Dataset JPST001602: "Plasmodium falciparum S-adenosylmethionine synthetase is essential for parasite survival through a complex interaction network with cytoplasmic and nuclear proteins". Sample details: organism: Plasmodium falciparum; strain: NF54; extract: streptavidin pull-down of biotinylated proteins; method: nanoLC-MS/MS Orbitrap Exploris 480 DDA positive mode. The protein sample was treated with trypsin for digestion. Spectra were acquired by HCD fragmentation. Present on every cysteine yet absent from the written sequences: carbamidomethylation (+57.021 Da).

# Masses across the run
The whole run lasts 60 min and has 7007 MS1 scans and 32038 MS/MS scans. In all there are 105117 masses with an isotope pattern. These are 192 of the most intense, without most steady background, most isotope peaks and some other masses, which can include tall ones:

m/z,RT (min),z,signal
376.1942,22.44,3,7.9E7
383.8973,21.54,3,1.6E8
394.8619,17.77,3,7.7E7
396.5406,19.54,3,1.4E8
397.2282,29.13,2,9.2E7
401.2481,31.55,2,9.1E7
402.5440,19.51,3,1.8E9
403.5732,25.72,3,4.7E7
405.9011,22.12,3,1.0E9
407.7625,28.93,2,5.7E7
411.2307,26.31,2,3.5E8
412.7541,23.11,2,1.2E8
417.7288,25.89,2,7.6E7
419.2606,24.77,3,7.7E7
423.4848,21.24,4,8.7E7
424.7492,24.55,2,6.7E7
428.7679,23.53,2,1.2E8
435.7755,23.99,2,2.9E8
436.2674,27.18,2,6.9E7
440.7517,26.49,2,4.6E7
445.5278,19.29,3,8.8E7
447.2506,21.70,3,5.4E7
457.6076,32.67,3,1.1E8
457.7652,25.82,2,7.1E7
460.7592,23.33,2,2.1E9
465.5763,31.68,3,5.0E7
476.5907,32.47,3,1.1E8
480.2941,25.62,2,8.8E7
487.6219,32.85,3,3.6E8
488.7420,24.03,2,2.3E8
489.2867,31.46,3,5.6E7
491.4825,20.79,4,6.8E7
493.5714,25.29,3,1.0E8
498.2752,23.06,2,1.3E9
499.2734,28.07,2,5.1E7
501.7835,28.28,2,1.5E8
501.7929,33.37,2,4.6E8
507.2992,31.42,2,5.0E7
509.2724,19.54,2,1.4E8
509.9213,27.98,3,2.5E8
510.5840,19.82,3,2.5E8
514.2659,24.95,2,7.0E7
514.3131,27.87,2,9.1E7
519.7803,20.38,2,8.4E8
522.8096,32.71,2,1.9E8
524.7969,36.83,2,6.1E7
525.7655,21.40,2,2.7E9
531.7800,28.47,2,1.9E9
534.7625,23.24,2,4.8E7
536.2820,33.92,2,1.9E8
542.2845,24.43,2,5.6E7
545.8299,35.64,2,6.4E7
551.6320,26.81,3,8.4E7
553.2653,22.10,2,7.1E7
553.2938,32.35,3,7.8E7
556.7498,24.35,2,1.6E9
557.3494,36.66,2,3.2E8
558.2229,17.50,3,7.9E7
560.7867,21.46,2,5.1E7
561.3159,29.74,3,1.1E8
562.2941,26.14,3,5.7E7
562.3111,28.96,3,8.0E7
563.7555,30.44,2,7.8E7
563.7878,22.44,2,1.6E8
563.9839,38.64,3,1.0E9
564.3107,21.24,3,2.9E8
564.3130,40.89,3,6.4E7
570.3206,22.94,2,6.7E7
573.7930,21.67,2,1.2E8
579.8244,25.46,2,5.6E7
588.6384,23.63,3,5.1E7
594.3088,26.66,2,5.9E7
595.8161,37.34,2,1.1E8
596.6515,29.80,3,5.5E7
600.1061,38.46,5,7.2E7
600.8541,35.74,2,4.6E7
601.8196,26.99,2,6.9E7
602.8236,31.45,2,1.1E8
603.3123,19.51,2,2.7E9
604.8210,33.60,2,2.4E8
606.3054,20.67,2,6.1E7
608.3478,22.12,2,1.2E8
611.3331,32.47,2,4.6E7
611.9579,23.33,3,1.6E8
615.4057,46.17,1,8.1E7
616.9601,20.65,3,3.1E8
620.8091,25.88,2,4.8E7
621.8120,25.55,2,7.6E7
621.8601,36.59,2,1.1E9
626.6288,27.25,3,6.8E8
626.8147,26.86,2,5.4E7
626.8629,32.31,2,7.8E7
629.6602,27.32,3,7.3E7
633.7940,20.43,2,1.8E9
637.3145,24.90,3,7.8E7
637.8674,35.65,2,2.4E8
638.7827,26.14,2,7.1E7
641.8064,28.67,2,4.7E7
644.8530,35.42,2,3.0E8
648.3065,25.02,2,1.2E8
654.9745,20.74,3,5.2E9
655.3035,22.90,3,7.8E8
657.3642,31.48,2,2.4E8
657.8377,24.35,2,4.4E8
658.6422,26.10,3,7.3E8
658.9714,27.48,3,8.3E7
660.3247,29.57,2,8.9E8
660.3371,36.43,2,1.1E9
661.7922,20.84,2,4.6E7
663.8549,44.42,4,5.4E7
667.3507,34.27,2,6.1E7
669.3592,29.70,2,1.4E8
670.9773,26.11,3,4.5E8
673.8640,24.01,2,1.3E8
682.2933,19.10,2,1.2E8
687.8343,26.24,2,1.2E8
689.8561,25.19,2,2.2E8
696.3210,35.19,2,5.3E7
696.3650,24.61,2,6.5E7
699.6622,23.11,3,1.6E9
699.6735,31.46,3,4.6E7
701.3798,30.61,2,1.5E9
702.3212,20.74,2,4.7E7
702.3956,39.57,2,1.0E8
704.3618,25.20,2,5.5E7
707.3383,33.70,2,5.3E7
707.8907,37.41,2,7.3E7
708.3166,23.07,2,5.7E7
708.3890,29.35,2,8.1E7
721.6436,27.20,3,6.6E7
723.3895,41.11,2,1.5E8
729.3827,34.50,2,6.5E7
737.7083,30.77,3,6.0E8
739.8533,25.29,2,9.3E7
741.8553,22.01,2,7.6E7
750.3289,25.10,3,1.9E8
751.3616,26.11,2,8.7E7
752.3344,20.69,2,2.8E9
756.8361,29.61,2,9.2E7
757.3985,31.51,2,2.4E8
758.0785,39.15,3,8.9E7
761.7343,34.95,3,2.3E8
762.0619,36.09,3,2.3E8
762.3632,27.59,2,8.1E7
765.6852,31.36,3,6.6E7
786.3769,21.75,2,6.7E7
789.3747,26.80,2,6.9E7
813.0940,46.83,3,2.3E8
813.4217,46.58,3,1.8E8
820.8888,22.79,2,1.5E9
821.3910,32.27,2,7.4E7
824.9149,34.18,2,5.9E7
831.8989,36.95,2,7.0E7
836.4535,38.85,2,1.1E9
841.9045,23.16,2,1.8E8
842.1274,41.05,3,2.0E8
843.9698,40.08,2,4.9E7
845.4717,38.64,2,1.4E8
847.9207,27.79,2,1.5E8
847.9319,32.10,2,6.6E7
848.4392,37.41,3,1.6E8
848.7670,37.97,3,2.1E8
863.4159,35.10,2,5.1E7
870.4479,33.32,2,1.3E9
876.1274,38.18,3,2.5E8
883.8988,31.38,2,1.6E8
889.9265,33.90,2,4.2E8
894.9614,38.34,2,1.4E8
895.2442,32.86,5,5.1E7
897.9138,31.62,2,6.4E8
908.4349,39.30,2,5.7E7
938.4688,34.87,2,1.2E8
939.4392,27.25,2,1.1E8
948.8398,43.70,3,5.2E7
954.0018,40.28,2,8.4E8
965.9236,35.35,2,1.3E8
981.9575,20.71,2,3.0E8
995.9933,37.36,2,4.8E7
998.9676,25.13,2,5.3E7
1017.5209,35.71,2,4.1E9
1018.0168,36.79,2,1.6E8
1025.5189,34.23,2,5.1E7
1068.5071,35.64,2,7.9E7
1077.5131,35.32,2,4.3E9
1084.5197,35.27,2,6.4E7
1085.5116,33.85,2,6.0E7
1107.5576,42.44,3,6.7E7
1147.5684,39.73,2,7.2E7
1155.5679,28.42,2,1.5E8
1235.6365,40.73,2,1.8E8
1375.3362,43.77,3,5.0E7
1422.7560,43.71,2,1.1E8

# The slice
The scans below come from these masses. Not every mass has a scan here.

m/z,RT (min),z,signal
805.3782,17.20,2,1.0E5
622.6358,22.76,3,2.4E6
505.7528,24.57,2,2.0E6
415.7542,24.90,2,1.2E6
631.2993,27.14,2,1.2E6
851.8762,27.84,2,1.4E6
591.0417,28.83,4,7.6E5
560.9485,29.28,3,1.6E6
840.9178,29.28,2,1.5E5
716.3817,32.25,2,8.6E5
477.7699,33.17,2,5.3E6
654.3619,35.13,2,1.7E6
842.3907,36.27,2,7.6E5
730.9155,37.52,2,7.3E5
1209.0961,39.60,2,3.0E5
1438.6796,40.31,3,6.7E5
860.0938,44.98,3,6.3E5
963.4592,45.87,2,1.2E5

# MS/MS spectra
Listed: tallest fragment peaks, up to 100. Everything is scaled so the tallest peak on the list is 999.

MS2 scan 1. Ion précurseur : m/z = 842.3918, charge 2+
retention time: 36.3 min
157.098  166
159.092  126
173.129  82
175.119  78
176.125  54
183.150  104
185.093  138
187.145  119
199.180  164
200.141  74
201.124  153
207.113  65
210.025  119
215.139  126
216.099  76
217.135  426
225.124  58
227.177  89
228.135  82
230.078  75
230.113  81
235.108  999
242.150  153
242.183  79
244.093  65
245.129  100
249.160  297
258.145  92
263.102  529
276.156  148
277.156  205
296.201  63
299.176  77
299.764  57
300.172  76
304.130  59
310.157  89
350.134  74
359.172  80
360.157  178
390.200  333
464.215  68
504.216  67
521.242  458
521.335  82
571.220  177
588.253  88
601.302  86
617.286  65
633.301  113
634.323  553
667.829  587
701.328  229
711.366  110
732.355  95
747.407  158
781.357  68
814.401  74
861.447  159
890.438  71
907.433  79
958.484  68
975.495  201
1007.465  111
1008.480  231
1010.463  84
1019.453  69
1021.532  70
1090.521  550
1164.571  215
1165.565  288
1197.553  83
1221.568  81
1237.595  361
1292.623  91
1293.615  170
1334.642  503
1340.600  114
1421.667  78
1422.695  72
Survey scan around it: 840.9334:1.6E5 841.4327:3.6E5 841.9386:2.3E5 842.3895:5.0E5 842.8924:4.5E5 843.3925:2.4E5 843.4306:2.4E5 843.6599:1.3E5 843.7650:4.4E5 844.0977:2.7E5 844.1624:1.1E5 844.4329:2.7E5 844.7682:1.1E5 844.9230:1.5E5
Matched peaks: 157.098 int(SP-28), 185.093 int(SP), 199.180 int(IL-28), 200.141 int(NI-28), 216.099 int(NE-28), 217.135 int(PF-28), 227.177 int(IL), 228.135 int(NI), 230.078 int(DN), 235.108 a2, 244.093 int(NE), 245.129 int(PF), 258.145 y2-18, 263.102 b2, 276.156 y2, 350.134 b3, 359.172 int(LMN), 360.157 int(PFD), 390.200 y3, 504.216 y4-17, 521.242 y4, 634.323 y5, 667.829 y11^2, 701.328 int(PFDNNI), 747.407 y6, 861.447 y7, 975.495 y8, 1090.521 y9, 1237.595 y10, 1334.642 y11, 1421.667 y12
Peptide matches:
#1 DFSPFDNNILMNEK (prob. 0.99)

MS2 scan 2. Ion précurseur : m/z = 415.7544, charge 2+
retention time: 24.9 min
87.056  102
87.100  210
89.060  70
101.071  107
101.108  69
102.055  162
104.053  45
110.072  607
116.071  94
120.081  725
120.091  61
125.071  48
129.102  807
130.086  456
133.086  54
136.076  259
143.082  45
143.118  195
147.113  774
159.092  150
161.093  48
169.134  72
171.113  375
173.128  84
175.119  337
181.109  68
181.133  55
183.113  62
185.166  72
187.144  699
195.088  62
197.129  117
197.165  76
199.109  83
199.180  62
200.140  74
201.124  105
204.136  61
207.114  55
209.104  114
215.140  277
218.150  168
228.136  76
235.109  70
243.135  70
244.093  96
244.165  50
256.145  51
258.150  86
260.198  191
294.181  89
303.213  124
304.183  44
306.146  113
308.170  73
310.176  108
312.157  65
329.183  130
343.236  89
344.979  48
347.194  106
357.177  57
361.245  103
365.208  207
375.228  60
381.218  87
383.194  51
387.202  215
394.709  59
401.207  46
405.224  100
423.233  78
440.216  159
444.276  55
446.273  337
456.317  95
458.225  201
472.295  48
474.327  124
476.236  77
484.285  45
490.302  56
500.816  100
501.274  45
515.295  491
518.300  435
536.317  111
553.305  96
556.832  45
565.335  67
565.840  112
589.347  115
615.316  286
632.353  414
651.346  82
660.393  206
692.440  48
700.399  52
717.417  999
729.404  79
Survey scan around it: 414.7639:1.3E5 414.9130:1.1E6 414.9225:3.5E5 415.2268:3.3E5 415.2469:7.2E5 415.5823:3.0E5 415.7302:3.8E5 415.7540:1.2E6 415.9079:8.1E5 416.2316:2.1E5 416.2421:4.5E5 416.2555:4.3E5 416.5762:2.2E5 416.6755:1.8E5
Matched peaks: 101.108 imm K, 129.102 y1-18, 130.086 y1-17, 143.118 a2, 147.113 y1, 171.113 b2, 244.093 int(GAD), 260.198 y2, 329.183 a4, 343.236 y3-18, 357.177 b4, 361.245 y3, 456.317 y4-18, 474.327 y4, 553.305 b6-18, 660.393 y6, 717.417 y7
Peptide matches:
#1 LGADLTIK (prob. 0.99)

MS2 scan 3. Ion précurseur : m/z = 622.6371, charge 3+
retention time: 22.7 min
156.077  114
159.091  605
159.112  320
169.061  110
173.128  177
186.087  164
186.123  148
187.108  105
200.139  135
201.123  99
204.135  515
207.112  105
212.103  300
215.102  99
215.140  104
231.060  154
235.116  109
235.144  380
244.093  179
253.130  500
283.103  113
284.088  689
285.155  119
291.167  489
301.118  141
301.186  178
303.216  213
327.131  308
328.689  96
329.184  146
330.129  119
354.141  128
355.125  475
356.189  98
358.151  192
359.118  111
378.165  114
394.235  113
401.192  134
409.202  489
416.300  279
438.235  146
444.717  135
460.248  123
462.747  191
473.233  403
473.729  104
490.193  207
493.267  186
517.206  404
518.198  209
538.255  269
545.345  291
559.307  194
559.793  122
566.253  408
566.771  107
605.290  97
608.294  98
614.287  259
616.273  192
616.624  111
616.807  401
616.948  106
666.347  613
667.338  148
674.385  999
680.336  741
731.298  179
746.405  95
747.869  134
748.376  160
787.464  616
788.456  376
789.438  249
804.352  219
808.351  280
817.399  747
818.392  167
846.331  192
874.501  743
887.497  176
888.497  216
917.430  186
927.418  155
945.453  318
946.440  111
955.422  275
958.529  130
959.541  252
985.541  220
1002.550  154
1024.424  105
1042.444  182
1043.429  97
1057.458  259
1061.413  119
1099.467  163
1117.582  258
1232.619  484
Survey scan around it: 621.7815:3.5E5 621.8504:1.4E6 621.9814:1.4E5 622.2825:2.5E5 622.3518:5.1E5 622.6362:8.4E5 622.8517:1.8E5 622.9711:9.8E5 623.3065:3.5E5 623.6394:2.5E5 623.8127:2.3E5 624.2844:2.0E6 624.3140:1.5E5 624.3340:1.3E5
Matched peaks: 169.061 b2-17, 186.087 b2, 200.139 y3-17^2, 244.093 int(GDA), 283.103 b3-18, 284.088 b3-17, 301.118 b3, 303.216 y2, 328.689 y5-18^2, 329.184 y5-17^2, 330.129 int(VDD), 354.141 b4-18, 355.125 b4-17, 359.118 int(DDQ), 378.165 int(YVD), 394.235 y6^2, 416.300 y3, 493.267 y8-17^2, 517.206 b5-18, 518.198 b5-17, 545.345 y4, 559.307 y9^2, 608.294 y10-17^2, 616.273 b6-18, 616.624 parent-18^3, 616.807 y10^2, 616.948 parent-17^3, 666.347 y11^2, 674.385 y5, 731.298 b7-18, 747.869 y12^2, 748.376 y12^2 13C, 787.464 y6, 846.331 b8-18, 874.501 y7, 985.541 y8-17, 1002.550 y8, 1061.413 b10-18, 1117.582 y9, 1232.619 y10
Peptide matches:
#1 QGDAYVDDQSIEEIRK (prob. 0.99)

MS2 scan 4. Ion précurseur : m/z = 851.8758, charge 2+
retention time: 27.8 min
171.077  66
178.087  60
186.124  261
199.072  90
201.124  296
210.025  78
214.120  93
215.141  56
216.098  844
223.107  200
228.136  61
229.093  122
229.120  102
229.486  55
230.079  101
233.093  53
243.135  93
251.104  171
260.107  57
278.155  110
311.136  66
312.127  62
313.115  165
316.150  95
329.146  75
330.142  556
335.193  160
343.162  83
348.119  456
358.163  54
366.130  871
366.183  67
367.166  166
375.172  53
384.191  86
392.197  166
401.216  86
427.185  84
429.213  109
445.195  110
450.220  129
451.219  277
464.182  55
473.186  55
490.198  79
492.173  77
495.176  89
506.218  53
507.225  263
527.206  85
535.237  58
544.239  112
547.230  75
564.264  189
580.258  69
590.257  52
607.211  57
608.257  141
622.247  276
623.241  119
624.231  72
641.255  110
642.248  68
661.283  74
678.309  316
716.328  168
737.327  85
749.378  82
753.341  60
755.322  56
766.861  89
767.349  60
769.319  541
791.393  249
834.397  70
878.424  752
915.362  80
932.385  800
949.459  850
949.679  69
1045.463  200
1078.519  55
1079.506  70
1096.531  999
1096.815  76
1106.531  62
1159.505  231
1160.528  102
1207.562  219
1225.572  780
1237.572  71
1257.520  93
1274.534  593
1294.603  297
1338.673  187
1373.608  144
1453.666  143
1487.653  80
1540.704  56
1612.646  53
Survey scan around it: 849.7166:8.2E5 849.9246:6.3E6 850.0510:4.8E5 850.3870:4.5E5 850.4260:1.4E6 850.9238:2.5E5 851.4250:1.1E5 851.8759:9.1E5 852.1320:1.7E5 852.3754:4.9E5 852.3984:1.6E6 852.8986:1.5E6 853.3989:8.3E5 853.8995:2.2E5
Matched peaks: 199.072 b2-17, 216.098 b2, 278.155 y2, 312.127 b3-18, 313.115 b3-17, 329.146 int(NVD), 330.142 b3, 343.162 int(DNL), 375.172 y3-17, 392.197 y3, 401.216 a4, 429.213 b4, 490.198 y4-17, 492.173 int(FDDN), 507.225 y4, 527.206 b5-17, 544.239 b5, 580.258 y9^2, 622.247 y5, 641.255 b6-17, 678.309 y11-18^2, 769.319 y6, 915.362 y7-17, 932.385 y7, 1045.463 y8, 1159.505 y9, 1257.520 y10-17, 1274.534 y10, 1373.608 y11, 1487.653 y12
Peptide matches:
#1 TNNVDNLYFDDNMK (prob. 0.99)
Likely interfering peptide: YSDIEFASLNNDSTK [z=2] - 251.104 b2, 335.193 y3, 366.130 b3, 450.220 y4, 564.264 y5, 608.257 b5, 755.322 b6, 791.393 y7, 878.424 y8, 949.459 y9, 1096.531 y10, 1225.572 y11

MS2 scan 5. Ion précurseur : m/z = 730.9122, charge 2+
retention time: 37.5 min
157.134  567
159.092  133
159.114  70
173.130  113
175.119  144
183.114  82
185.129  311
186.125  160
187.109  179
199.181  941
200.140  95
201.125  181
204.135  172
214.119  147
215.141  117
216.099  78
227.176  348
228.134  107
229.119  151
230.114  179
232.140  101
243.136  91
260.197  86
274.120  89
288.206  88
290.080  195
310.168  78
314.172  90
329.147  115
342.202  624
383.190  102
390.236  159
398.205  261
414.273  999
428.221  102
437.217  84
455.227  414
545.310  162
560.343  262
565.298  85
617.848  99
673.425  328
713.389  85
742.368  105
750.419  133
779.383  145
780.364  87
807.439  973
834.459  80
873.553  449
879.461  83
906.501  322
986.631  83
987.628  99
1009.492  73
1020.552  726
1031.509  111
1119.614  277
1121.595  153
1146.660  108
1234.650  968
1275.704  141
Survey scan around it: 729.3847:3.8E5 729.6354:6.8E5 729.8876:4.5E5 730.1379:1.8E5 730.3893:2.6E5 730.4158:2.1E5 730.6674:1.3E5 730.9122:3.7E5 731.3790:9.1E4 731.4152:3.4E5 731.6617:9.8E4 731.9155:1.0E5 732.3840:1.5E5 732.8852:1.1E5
Matched peaks: 175.119 y1, 199.181 a2, 227.176 b2, 232.140 y2, 329.147 int(DVN), 342.202 b3, 750.419 y6, 807.439 y7, 906.501 y8, 1020.552 y9, 1119.614 y10, 1234.650 y11
Peptide matches:
#1 IIDVNVGYELLGR (prob. 0.99)
Likely interfering peptide: AIECISIIGLSVGK [z=2] - 185.129 b2, 204.135 y2, 314.172 b3, 390.236 y4, 560.343 y6, 673.425 y7, 986.631 y10, 1146.660 y11, 1275.704 y12

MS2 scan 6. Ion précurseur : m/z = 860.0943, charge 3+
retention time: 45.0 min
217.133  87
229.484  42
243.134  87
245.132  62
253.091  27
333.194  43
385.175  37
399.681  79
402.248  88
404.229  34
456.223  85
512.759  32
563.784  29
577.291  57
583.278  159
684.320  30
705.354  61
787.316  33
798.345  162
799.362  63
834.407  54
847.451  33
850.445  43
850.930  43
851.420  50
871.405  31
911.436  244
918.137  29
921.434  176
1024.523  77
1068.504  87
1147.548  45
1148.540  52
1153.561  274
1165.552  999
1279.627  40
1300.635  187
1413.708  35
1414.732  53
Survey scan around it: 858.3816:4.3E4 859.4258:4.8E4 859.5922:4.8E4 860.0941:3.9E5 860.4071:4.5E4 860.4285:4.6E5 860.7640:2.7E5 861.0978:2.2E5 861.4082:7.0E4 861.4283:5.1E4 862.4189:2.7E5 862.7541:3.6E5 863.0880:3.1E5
Matched peaks: 243.134 int(LE), 399.681 b7^2, 402.248 y3, 456.223 b8^2, 512.759 b9^2, 577.291 b10^2, 583.278 y10^2, 684.320 b6, 705.354 y6, 798.345 b7, 834.407 y7, 911.436 b8, 921.434 y8, 1024.523 b9, 1068.504 y9, 1147.548 y20^2, 1148.540 y10-17, 1153.561 b10, 1165.552 y10, 1300.635 b11, 1413.708 b12
Peptide matches:
#1 FHGDLNNILEFIPFSESTDLNR (prob. 0.99)

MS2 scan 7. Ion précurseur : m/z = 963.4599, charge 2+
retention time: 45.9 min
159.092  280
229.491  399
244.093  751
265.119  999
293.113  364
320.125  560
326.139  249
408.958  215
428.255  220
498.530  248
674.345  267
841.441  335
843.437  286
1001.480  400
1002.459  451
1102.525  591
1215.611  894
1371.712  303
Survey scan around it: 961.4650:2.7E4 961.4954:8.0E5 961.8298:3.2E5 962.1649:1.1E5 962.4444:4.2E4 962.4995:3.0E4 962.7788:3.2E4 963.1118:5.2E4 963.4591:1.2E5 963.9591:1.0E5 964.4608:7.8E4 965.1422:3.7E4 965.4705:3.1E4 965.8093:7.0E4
Matched peaks: 265.119 a2, 293.113 b2, 320.125 int(FDG), 841.441 y7, 1001.480 y8, 1102.525 y9, 1215.611 y10, 1371.712 y12
Peptide matches:
#1 EYFDGVLTCFFLDTAK (prob. 0.90)

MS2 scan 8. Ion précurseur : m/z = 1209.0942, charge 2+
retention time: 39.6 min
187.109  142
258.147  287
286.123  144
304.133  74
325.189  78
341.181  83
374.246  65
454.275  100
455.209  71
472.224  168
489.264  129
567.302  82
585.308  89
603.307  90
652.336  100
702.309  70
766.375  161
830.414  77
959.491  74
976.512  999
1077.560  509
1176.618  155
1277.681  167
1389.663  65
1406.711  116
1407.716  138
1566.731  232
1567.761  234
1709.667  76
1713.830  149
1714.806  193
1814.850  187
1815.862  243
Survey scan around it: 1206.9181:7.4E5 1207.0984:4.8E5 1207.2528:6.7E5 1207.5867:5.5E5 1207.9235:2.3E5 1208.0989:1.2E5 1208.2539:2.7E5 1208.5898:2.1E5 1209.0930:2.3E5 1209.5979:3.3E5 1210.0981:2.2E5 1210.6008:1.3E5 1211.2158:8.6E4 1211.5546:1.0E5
Matched peaks: 187.109 b2, 258.147 b3, 286.123 int(AMT-18), 304.133 int(AMT), 325.189 int(PLN), 374.246 y3, 472.224 b5-18, 489.264 y4, 585.308 b6-18, 603.307 b6, 652.336 y5, 766.375 y6, 959.491 y8-17, 976.512 y8, 1077.560 y9, 1176.618 y10, 1277.681 y11, 1389.663 y12-17, 1406.711 y12, 1407.716 y12 13C, 1566.731 y13, 1713.830 y14, 1814.850 y15, 1815.862 y15 13C
Peptide matches:
#1 SVAMTLTFCETVTPLNYDNLK (prob. 0.99)

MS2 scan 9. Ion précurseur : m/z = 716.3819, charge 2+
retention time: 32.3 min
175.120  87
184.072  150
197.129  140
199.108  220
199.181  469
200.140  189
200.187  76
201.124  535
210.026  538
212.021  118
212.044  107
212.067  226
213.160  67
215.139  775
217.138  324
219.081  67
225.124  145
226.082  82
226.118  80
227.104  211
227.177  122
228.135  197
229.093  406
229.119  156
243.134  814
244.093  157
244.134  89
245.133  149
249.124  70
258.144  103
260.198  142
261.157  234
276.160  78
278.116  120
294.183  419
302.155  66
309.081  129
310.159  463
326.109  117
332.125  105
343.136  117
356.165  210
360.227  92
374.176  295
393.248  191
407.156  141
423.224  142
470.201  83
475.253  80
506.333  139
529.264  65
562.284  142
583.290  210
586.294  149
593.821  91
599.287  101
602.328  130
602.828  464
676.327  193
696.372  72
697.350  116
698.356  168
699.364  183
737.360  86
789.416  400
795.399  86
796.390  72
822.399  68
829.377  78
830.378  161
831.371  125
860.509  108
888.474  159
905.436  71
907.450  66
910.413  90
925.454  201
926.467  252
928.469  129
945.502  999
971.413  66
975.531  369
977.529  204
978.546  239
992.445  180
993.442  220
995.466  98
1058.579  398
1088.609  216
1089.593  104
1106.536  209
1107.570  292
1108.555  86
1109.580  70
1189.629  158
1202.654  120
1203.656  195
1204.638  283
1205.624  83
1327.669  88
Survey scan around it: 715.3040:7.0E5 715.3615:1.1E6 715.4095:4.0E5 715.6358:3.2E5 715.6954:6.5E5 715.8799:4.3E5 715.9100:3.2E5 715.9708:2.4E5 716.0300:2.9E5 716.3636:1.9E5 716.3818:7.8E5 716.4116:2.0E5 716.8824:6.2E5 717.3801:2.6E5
Matched peaks: 215.139 a2, 225.124 b2-18, 243.134 b2, 261.157 y2, 302.155 int(MIG), 356.165 b3-18, 360.227 y3, 374.176 b3, 475.253 y4, 562.284 y5, 676.327 y6, 789.416 y7, 888.474 y8, 928.469 y9-17, 945.502 y9, 1058.579 y10, 1189.629 y11
Peptide matches:
#1 EIMIGVLNSDVNK (prob. 0.99)

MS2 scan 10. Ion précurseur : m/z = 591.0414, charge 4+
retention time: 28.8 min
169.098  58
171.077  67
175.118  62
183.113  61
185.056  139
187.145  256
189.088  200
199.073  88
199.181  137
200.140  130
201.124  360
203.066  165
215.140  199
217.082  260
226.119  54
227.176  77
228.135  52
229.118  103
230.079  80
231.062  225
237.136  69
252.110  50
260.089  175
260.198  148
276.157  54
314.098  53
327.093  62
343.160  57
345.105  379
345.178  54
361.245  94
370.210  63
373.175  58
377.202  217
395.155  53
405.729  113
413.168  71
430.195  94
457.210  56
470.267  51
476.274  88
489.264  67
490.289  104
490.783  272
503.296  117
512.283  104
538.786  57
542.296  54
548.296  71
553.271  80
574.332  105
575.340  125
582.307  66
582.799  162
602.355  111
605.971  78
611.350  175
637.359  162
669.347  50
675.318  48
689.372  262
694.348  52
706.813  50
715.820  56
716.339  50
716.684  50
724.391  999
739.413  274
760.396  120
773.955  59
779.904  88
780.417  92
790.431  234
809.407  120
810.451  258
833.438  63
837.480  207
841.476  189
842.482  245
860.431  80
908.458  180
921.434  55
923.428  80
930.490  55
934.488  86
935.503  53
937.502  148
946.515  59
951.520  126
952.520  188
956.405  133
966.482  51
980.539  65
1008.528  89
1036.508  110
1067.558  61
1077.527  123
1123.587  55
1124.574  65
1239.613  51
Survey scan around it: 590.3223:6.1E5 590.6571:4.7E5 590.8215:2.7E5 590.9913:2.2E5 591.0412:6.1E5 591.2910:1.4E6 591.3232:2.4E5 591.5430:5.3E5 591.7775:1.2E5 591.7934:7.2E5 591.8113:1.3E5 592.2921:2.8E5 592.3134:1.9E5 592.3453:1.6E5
Matched peaks: 187.145 a2, 215.140 b2, 260.198 y2, 361.245 y3, 476.274 y4, 553.271 b10-18^2, 575.340 y5, 605.971 y15^3, 689.372 y6, 716.339 y18^3, 790.431 y7, 809.407 y13^2, 908.458 y15^2, 937.502 y8, 1123.587 y9
Peptide matches:
#1 ITDTDPTHNKDWFTNVDTIK (prob. 0.99)

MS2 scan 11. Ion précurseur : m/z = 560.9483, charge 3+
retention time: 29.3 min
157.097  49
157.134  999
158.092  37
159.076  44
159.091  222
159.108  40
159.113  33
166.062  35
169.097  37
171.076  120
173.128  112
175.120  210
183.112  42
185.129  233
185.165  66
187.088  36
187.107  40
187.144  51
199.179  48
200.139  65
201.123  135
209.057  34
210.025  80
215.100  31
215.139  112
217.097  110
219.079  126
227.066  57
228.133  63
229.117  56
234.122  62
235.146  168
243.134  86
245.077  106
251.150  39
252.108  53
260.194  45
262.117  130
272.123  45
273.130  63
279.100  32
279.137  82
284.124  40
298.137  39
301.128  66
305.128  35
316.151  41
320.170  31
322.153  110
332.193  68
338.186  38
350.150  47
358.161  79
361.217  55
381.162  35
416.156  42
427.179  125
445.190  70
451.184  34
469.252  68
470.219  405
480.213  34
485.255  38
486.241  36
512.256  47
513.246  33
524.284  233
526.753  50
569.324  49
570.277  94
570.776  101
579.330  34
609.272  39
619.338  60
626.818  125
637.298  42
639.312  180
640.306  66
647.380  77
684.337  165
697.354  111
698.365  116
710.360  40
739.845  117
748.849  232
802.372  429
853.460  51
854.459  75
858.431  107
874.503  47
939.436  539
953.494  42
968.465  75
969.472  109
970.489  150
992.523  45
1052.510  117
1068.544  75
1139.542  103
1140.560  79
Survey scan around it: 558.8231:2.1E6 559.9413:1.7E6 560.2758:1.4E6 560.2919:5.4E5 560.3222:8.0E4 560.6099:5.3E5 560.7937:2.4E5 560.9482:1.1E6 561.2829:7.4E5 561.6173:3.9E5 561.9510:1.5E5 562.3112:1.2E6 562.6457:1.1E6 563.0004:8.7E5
Matched peaks: 157.134 a2, 158.092 y1-17, 159.113 int(SV-28), 169.097 int(SV-18), 173.128 int(LS-28), 175.120 y1, 183.112 int(LS-18), 185.129 b2, 187.107 int(SV), 201.123 int(LS), 215.139 int(LE-28), 227.066 int(ED-18), 229.117 int(DL), 243.134 int(LE), 245.077 int(ED), 251.150 int(IH), 298.137 int(DLS-18), 301.128 int(HY), 316.151 int(DLS), 358.161 int(LED), 361.217 y3, 416.156 int(HYD), 445.190 int(EDLS), 470.219 y7^2, 524.284 y4, 526.753 y8^2, 570.277 y9^2, 570.776 y9^2 13C, 626.818 y10^2, 639.312 y5, 684.337 y11^2, 739.845 y12-18^2, 748.849 y12^2, 802.372 y6, 939.436 y7, 1052.510 y8, 1139.542 y9
Peptide matches:
#1 ALEDLSIHYDYSVR (prob. 0.99)

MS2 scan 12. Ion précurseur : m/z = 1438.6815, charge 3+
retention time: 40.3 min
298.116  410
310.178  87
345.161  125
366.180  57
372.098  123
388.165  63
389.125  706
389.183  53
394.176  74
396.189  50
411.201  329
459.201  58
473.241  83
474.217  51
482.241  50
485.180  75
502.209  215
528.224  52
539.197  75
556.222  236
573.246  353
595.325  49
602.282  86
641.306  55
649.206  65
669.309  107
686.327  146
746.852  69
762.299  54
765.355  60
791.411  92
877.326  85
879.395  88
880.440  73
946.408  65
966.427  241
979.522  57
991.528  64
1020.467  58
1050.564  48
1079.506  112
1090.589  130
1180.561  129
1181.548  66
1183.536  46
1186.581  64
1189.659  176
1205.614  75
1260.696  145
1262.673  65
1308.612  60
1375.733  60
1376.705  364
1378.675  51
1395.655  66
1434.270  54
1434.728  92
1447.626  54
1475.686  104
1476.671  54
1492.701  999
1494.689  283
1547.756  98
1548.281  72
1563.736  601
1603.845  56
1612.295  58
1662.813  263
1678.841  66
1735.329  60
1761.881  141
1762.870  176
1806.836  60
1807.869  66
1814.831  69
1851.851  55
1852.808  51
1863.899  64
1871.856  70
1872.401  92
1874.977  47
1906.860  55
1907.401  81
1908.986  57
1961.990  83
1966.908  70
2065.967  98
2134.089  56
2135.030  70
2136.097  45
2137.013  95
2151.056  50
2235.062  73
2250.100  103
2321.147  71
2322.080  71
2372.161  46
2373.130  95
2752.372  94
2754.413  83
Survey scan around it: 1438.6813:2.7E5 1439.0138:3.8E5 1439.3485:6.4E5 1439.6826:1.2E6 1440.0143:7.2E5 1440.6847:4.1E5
Matched peaks: 310.178 y2, 345.161 int(CIA), 372.098 b3-17, 388.165 int(NCI), 389.125 b3, 459.201 int(NCIA), 473.241 y3, 474.217 a4, 485.180 b4-17, 502.209 b4, 556.222 b5-17, 573.246 b5, 602.282 y4, 669.309 b6-17, 686.327 b6, 746.852 y12^2, 765.355 y5, 879.395 y6, 966.427 y7, 1079.506 y8, 1180.561 y9, 1186.581 y21^2, 1308.612 y10, 1376.705 y25^2, 1395.655 y11, 1447.626 b12, 1475.686 y12-17, 1492.701 y12, 1494.689 b28-18^2, 1547.756 y28^2, 1563.736 y13, 1612.295 y29^2, 1662.813 y14, 1761.881 y15, 1762.870 y15 13C, 1814.831 y32^2, 1874.977 y16, 1961.990 y17, 2235.062 y20, 2372.161 y21, 2752.372 y25
Peptide matches:
#1 NNCIAICNMENIDPLGIHTGDSIVVAPSQTLSNYEYYK (prob. 0.99)

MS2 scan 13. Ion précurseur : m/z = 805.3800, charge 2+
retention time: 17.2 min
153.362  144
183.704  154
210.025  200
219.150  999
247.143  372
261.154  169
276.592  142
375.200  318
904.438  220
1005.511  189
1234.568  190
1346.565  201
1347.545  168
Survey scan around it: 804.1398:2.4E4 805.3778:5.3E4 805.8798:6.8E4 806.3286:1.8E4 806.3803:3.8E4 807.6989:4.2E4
Matched peaks: 219.150 a2, 247.143 b2, 261.154 y2, 375.200 y3, 904.438 y8, 1005.511 y9, 1234.568 y11, 1346.565 y12-17
Peptide matches:
#1 FVENDTSSNQLNNK (prob. 0.90)

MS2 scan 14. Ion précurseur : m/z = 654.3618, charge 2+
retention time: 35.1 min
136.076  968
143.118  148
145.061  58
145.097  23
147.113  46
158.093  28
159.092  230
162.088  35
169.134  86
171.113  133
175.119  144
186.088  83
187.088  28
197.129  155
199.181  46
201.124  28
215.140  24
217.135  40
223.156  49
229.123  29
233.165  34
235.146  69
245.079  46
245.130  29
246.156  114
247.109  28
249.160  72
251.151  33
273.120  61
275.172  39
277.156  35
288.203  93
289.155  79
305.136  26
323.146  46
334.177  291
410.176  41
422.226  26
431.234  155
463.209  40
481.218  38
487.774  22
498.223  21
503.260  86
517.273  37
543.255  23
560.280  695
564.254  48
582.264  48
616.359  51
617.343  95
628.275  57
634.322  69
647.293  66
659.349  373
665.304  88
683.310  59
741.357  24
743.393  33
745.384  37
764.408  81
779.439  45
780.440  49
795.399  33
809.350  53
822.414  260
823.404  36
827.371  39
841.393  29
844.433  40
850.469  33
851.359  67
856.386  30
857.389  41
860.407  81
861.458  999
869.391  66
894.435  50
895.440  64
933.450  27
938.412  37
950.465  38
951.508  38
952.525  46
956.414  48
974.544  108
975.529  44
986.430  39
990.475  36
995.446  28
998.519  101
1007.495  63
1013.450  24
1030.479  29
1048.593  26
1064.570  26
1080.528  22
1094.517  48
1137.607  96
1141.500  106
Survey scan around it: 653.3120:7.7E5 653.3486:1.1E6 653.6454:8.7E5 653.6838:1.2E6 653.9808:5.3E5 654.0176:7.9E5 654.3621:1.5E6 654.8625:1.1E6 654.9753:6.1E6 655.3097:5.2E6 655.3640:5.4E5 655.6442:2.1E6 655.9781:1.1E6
Matched peaks: 136.076 imm Y, 143.118 a2, 158.093 y1-17, 171.113 b2, 175.119 y1, 288.203 y2, 334.177 b3, 422.226 y7-18^2, 431.234 y7^2, 487.774 y8^2, 617.343 y5, 764.408 y6, 844.433 y7-17, 861.458 y7, 974.544 y8, 1137.607 y9
Peptide matches:
#1 AVYLPFTNNLR (prob. 0.99)
Likely interfering peptide: NAHSATTWSGQYVGGAEAR [z=3] - 186.088 b2, 246.156 y2, 323.146 b3, 410.176 b4, 481.218 b5, 503.260 y5, 560.280 y6, 582.264 b6, 659.349 y7, 683.310 b7, 822.414 y8, 869.391 b8, 950.465 y9, 1007.495 y10, 1013.450 b10, 1094.517 y11, 1141.500 b11

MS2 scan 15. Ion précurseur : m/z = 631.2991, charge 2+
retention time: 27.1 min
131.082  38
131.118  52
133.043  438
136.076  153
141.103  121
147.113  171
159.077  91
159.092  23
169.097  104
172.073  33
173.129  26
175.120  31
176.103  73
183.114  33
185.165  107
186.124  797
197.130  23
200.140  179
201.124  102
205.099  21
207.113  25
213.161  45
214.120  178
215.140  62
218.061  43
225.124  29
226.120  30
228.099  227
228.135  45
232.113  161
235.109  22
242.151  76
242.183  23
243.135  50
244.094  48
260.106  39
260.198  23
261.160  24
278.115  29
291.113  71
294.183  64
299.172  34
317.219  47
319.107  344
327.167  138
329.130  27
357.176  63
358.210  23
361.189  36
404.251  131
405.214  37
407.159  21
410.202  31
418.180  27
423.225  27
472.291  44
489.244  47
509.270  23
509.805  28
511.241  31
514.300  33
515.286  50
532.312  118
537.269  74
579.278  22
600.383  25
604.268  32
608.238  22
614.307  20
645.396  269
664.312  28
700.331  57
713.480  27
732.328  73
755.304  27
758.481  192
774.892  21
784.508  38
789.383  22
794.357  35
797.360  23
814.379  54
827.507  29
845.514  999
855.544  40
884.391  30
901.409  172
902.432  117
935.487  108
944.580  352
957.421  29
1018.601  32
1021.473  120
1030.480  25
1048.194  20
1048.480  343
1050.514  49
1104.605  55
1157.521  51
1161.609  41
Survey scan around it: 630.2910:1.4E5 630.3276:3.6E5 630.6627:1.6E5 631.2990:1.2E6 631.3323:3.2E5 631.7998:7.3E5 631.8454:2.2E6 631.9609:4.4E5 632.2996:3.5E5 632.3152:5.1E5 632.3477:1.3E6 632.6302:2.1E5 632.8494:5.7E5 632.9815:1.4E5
Matched peaks: 136.076 imm Y, 147.113 y1, 186.124 a2, 214.120 b2, 294.183 y2, 361.189 b3, 405.214 y3-18, 407.159 int(YNE), 423.225 y3, 537.269 y4, 700.331 y5, 814.379 y6, 884.391 y7-17, 901.409 y7, 1048.480 y8
Peptide matches:
#1 NVFSNYNEFK (prob. 0.99)
Likely interfering peptide: TGCVSIIQSGLK [z=2] - 159.077 b2, 260.198 y2, 317.219 y3, 319.107 b3, 404.251 y4, 418.180 b4, 532.312 y5, 645.396 y6, 758.481 y7, 845.514 y8, 944.580 y9

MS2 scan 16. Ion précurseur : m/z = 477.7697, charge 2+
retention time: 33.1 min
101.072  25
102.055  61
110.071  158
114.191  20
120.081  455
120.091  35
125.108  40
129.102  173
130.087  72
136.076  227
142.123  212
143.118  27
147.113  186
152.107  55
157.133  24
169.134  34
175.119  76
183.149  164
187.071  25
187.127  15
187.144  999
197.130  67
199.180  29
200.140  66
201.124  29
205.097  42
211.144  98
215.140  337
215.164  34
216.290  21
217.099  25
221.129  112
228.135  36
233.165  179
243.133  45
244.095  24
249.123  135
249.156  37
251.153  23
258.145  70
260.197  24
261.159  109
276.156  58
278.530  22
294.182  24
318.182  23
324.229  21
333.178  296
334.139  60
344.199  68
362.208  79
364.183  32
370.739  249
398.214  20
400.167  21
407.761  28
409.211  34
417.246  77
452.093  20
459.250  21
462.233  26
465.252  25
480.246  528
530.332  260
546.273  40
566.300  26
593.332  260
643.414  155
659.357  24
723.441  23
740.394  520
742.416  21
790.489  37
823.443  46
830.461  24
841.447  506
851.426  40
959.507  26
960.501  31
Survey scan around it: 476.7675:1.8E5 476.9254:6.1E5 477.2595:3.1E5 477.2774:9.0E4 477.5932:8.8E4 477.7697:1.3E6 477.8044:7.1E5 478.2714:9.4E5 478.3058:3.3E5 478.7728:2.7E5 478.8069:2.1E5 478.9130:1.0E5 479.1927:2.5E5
Matched peaks: 102.055 imm E, 120.081 imm F, 129.102 y1-18, 130.087 y1-17, 147.113 y1, 187.071 int(GE), 187.144 a2, 197.130 b2-18, 205.097 int(FG), 215.140 b2, 221.129 int(TF-28), 233.165 int(FI-28), 249.123 int(TF), 258.145 y2-18, 261.159 int(FI), 276.156 y2, 318.182 int(IFG), 333.178 y3, 334.139 int(FGE), 344.199 b3-18, 362.208 b3, 462.233 y4-18, 465.252 int(FIFG), 480.246 y4, 593.332 y5, 740.394 y6, 823.443 y7-18, 841.447 y7
Peptide matches:
#1 ITFIFGEK (prob. 0.99)

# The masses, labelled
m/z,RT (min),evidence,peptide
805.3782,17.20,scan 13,FVENDTSSNQLNNK
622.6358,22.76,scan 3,QGDAYVDDQSIEEIRK
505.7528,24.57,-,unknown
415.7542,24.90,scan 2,LGADLTIK
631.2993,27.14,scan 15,NVFSNYNEFK
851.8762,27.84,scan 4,TNNVDNLYFDDNMK
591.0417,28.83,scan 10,ITDTDPTHNKDWFTNVDTIK
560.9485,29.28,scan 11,ALEDLSIHYDYSVR
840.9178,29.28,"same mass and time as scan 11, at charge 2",ALEDLSIHYDYSVR
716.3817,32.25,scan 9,EIMIGVLNSDVNK
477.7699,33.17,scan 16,ITFIFGEK
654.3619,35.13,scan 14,AVYLPFTNNLR
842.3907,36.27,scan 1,DFSPFDNNILMNEK
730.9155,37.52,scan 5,IIDVNVGYELLGR
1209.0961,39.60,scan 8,SVAMTLTFCETVTPLNYDNLK
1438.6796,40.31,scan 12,NNCIAICNMENIDPLGIHTGDSIVVAPSQTLSNYEYYK
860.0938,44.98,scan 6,FHGDLNNILEFIPFSESTDLNR
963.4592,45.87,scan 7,EYFDGVLTCFFLDTAK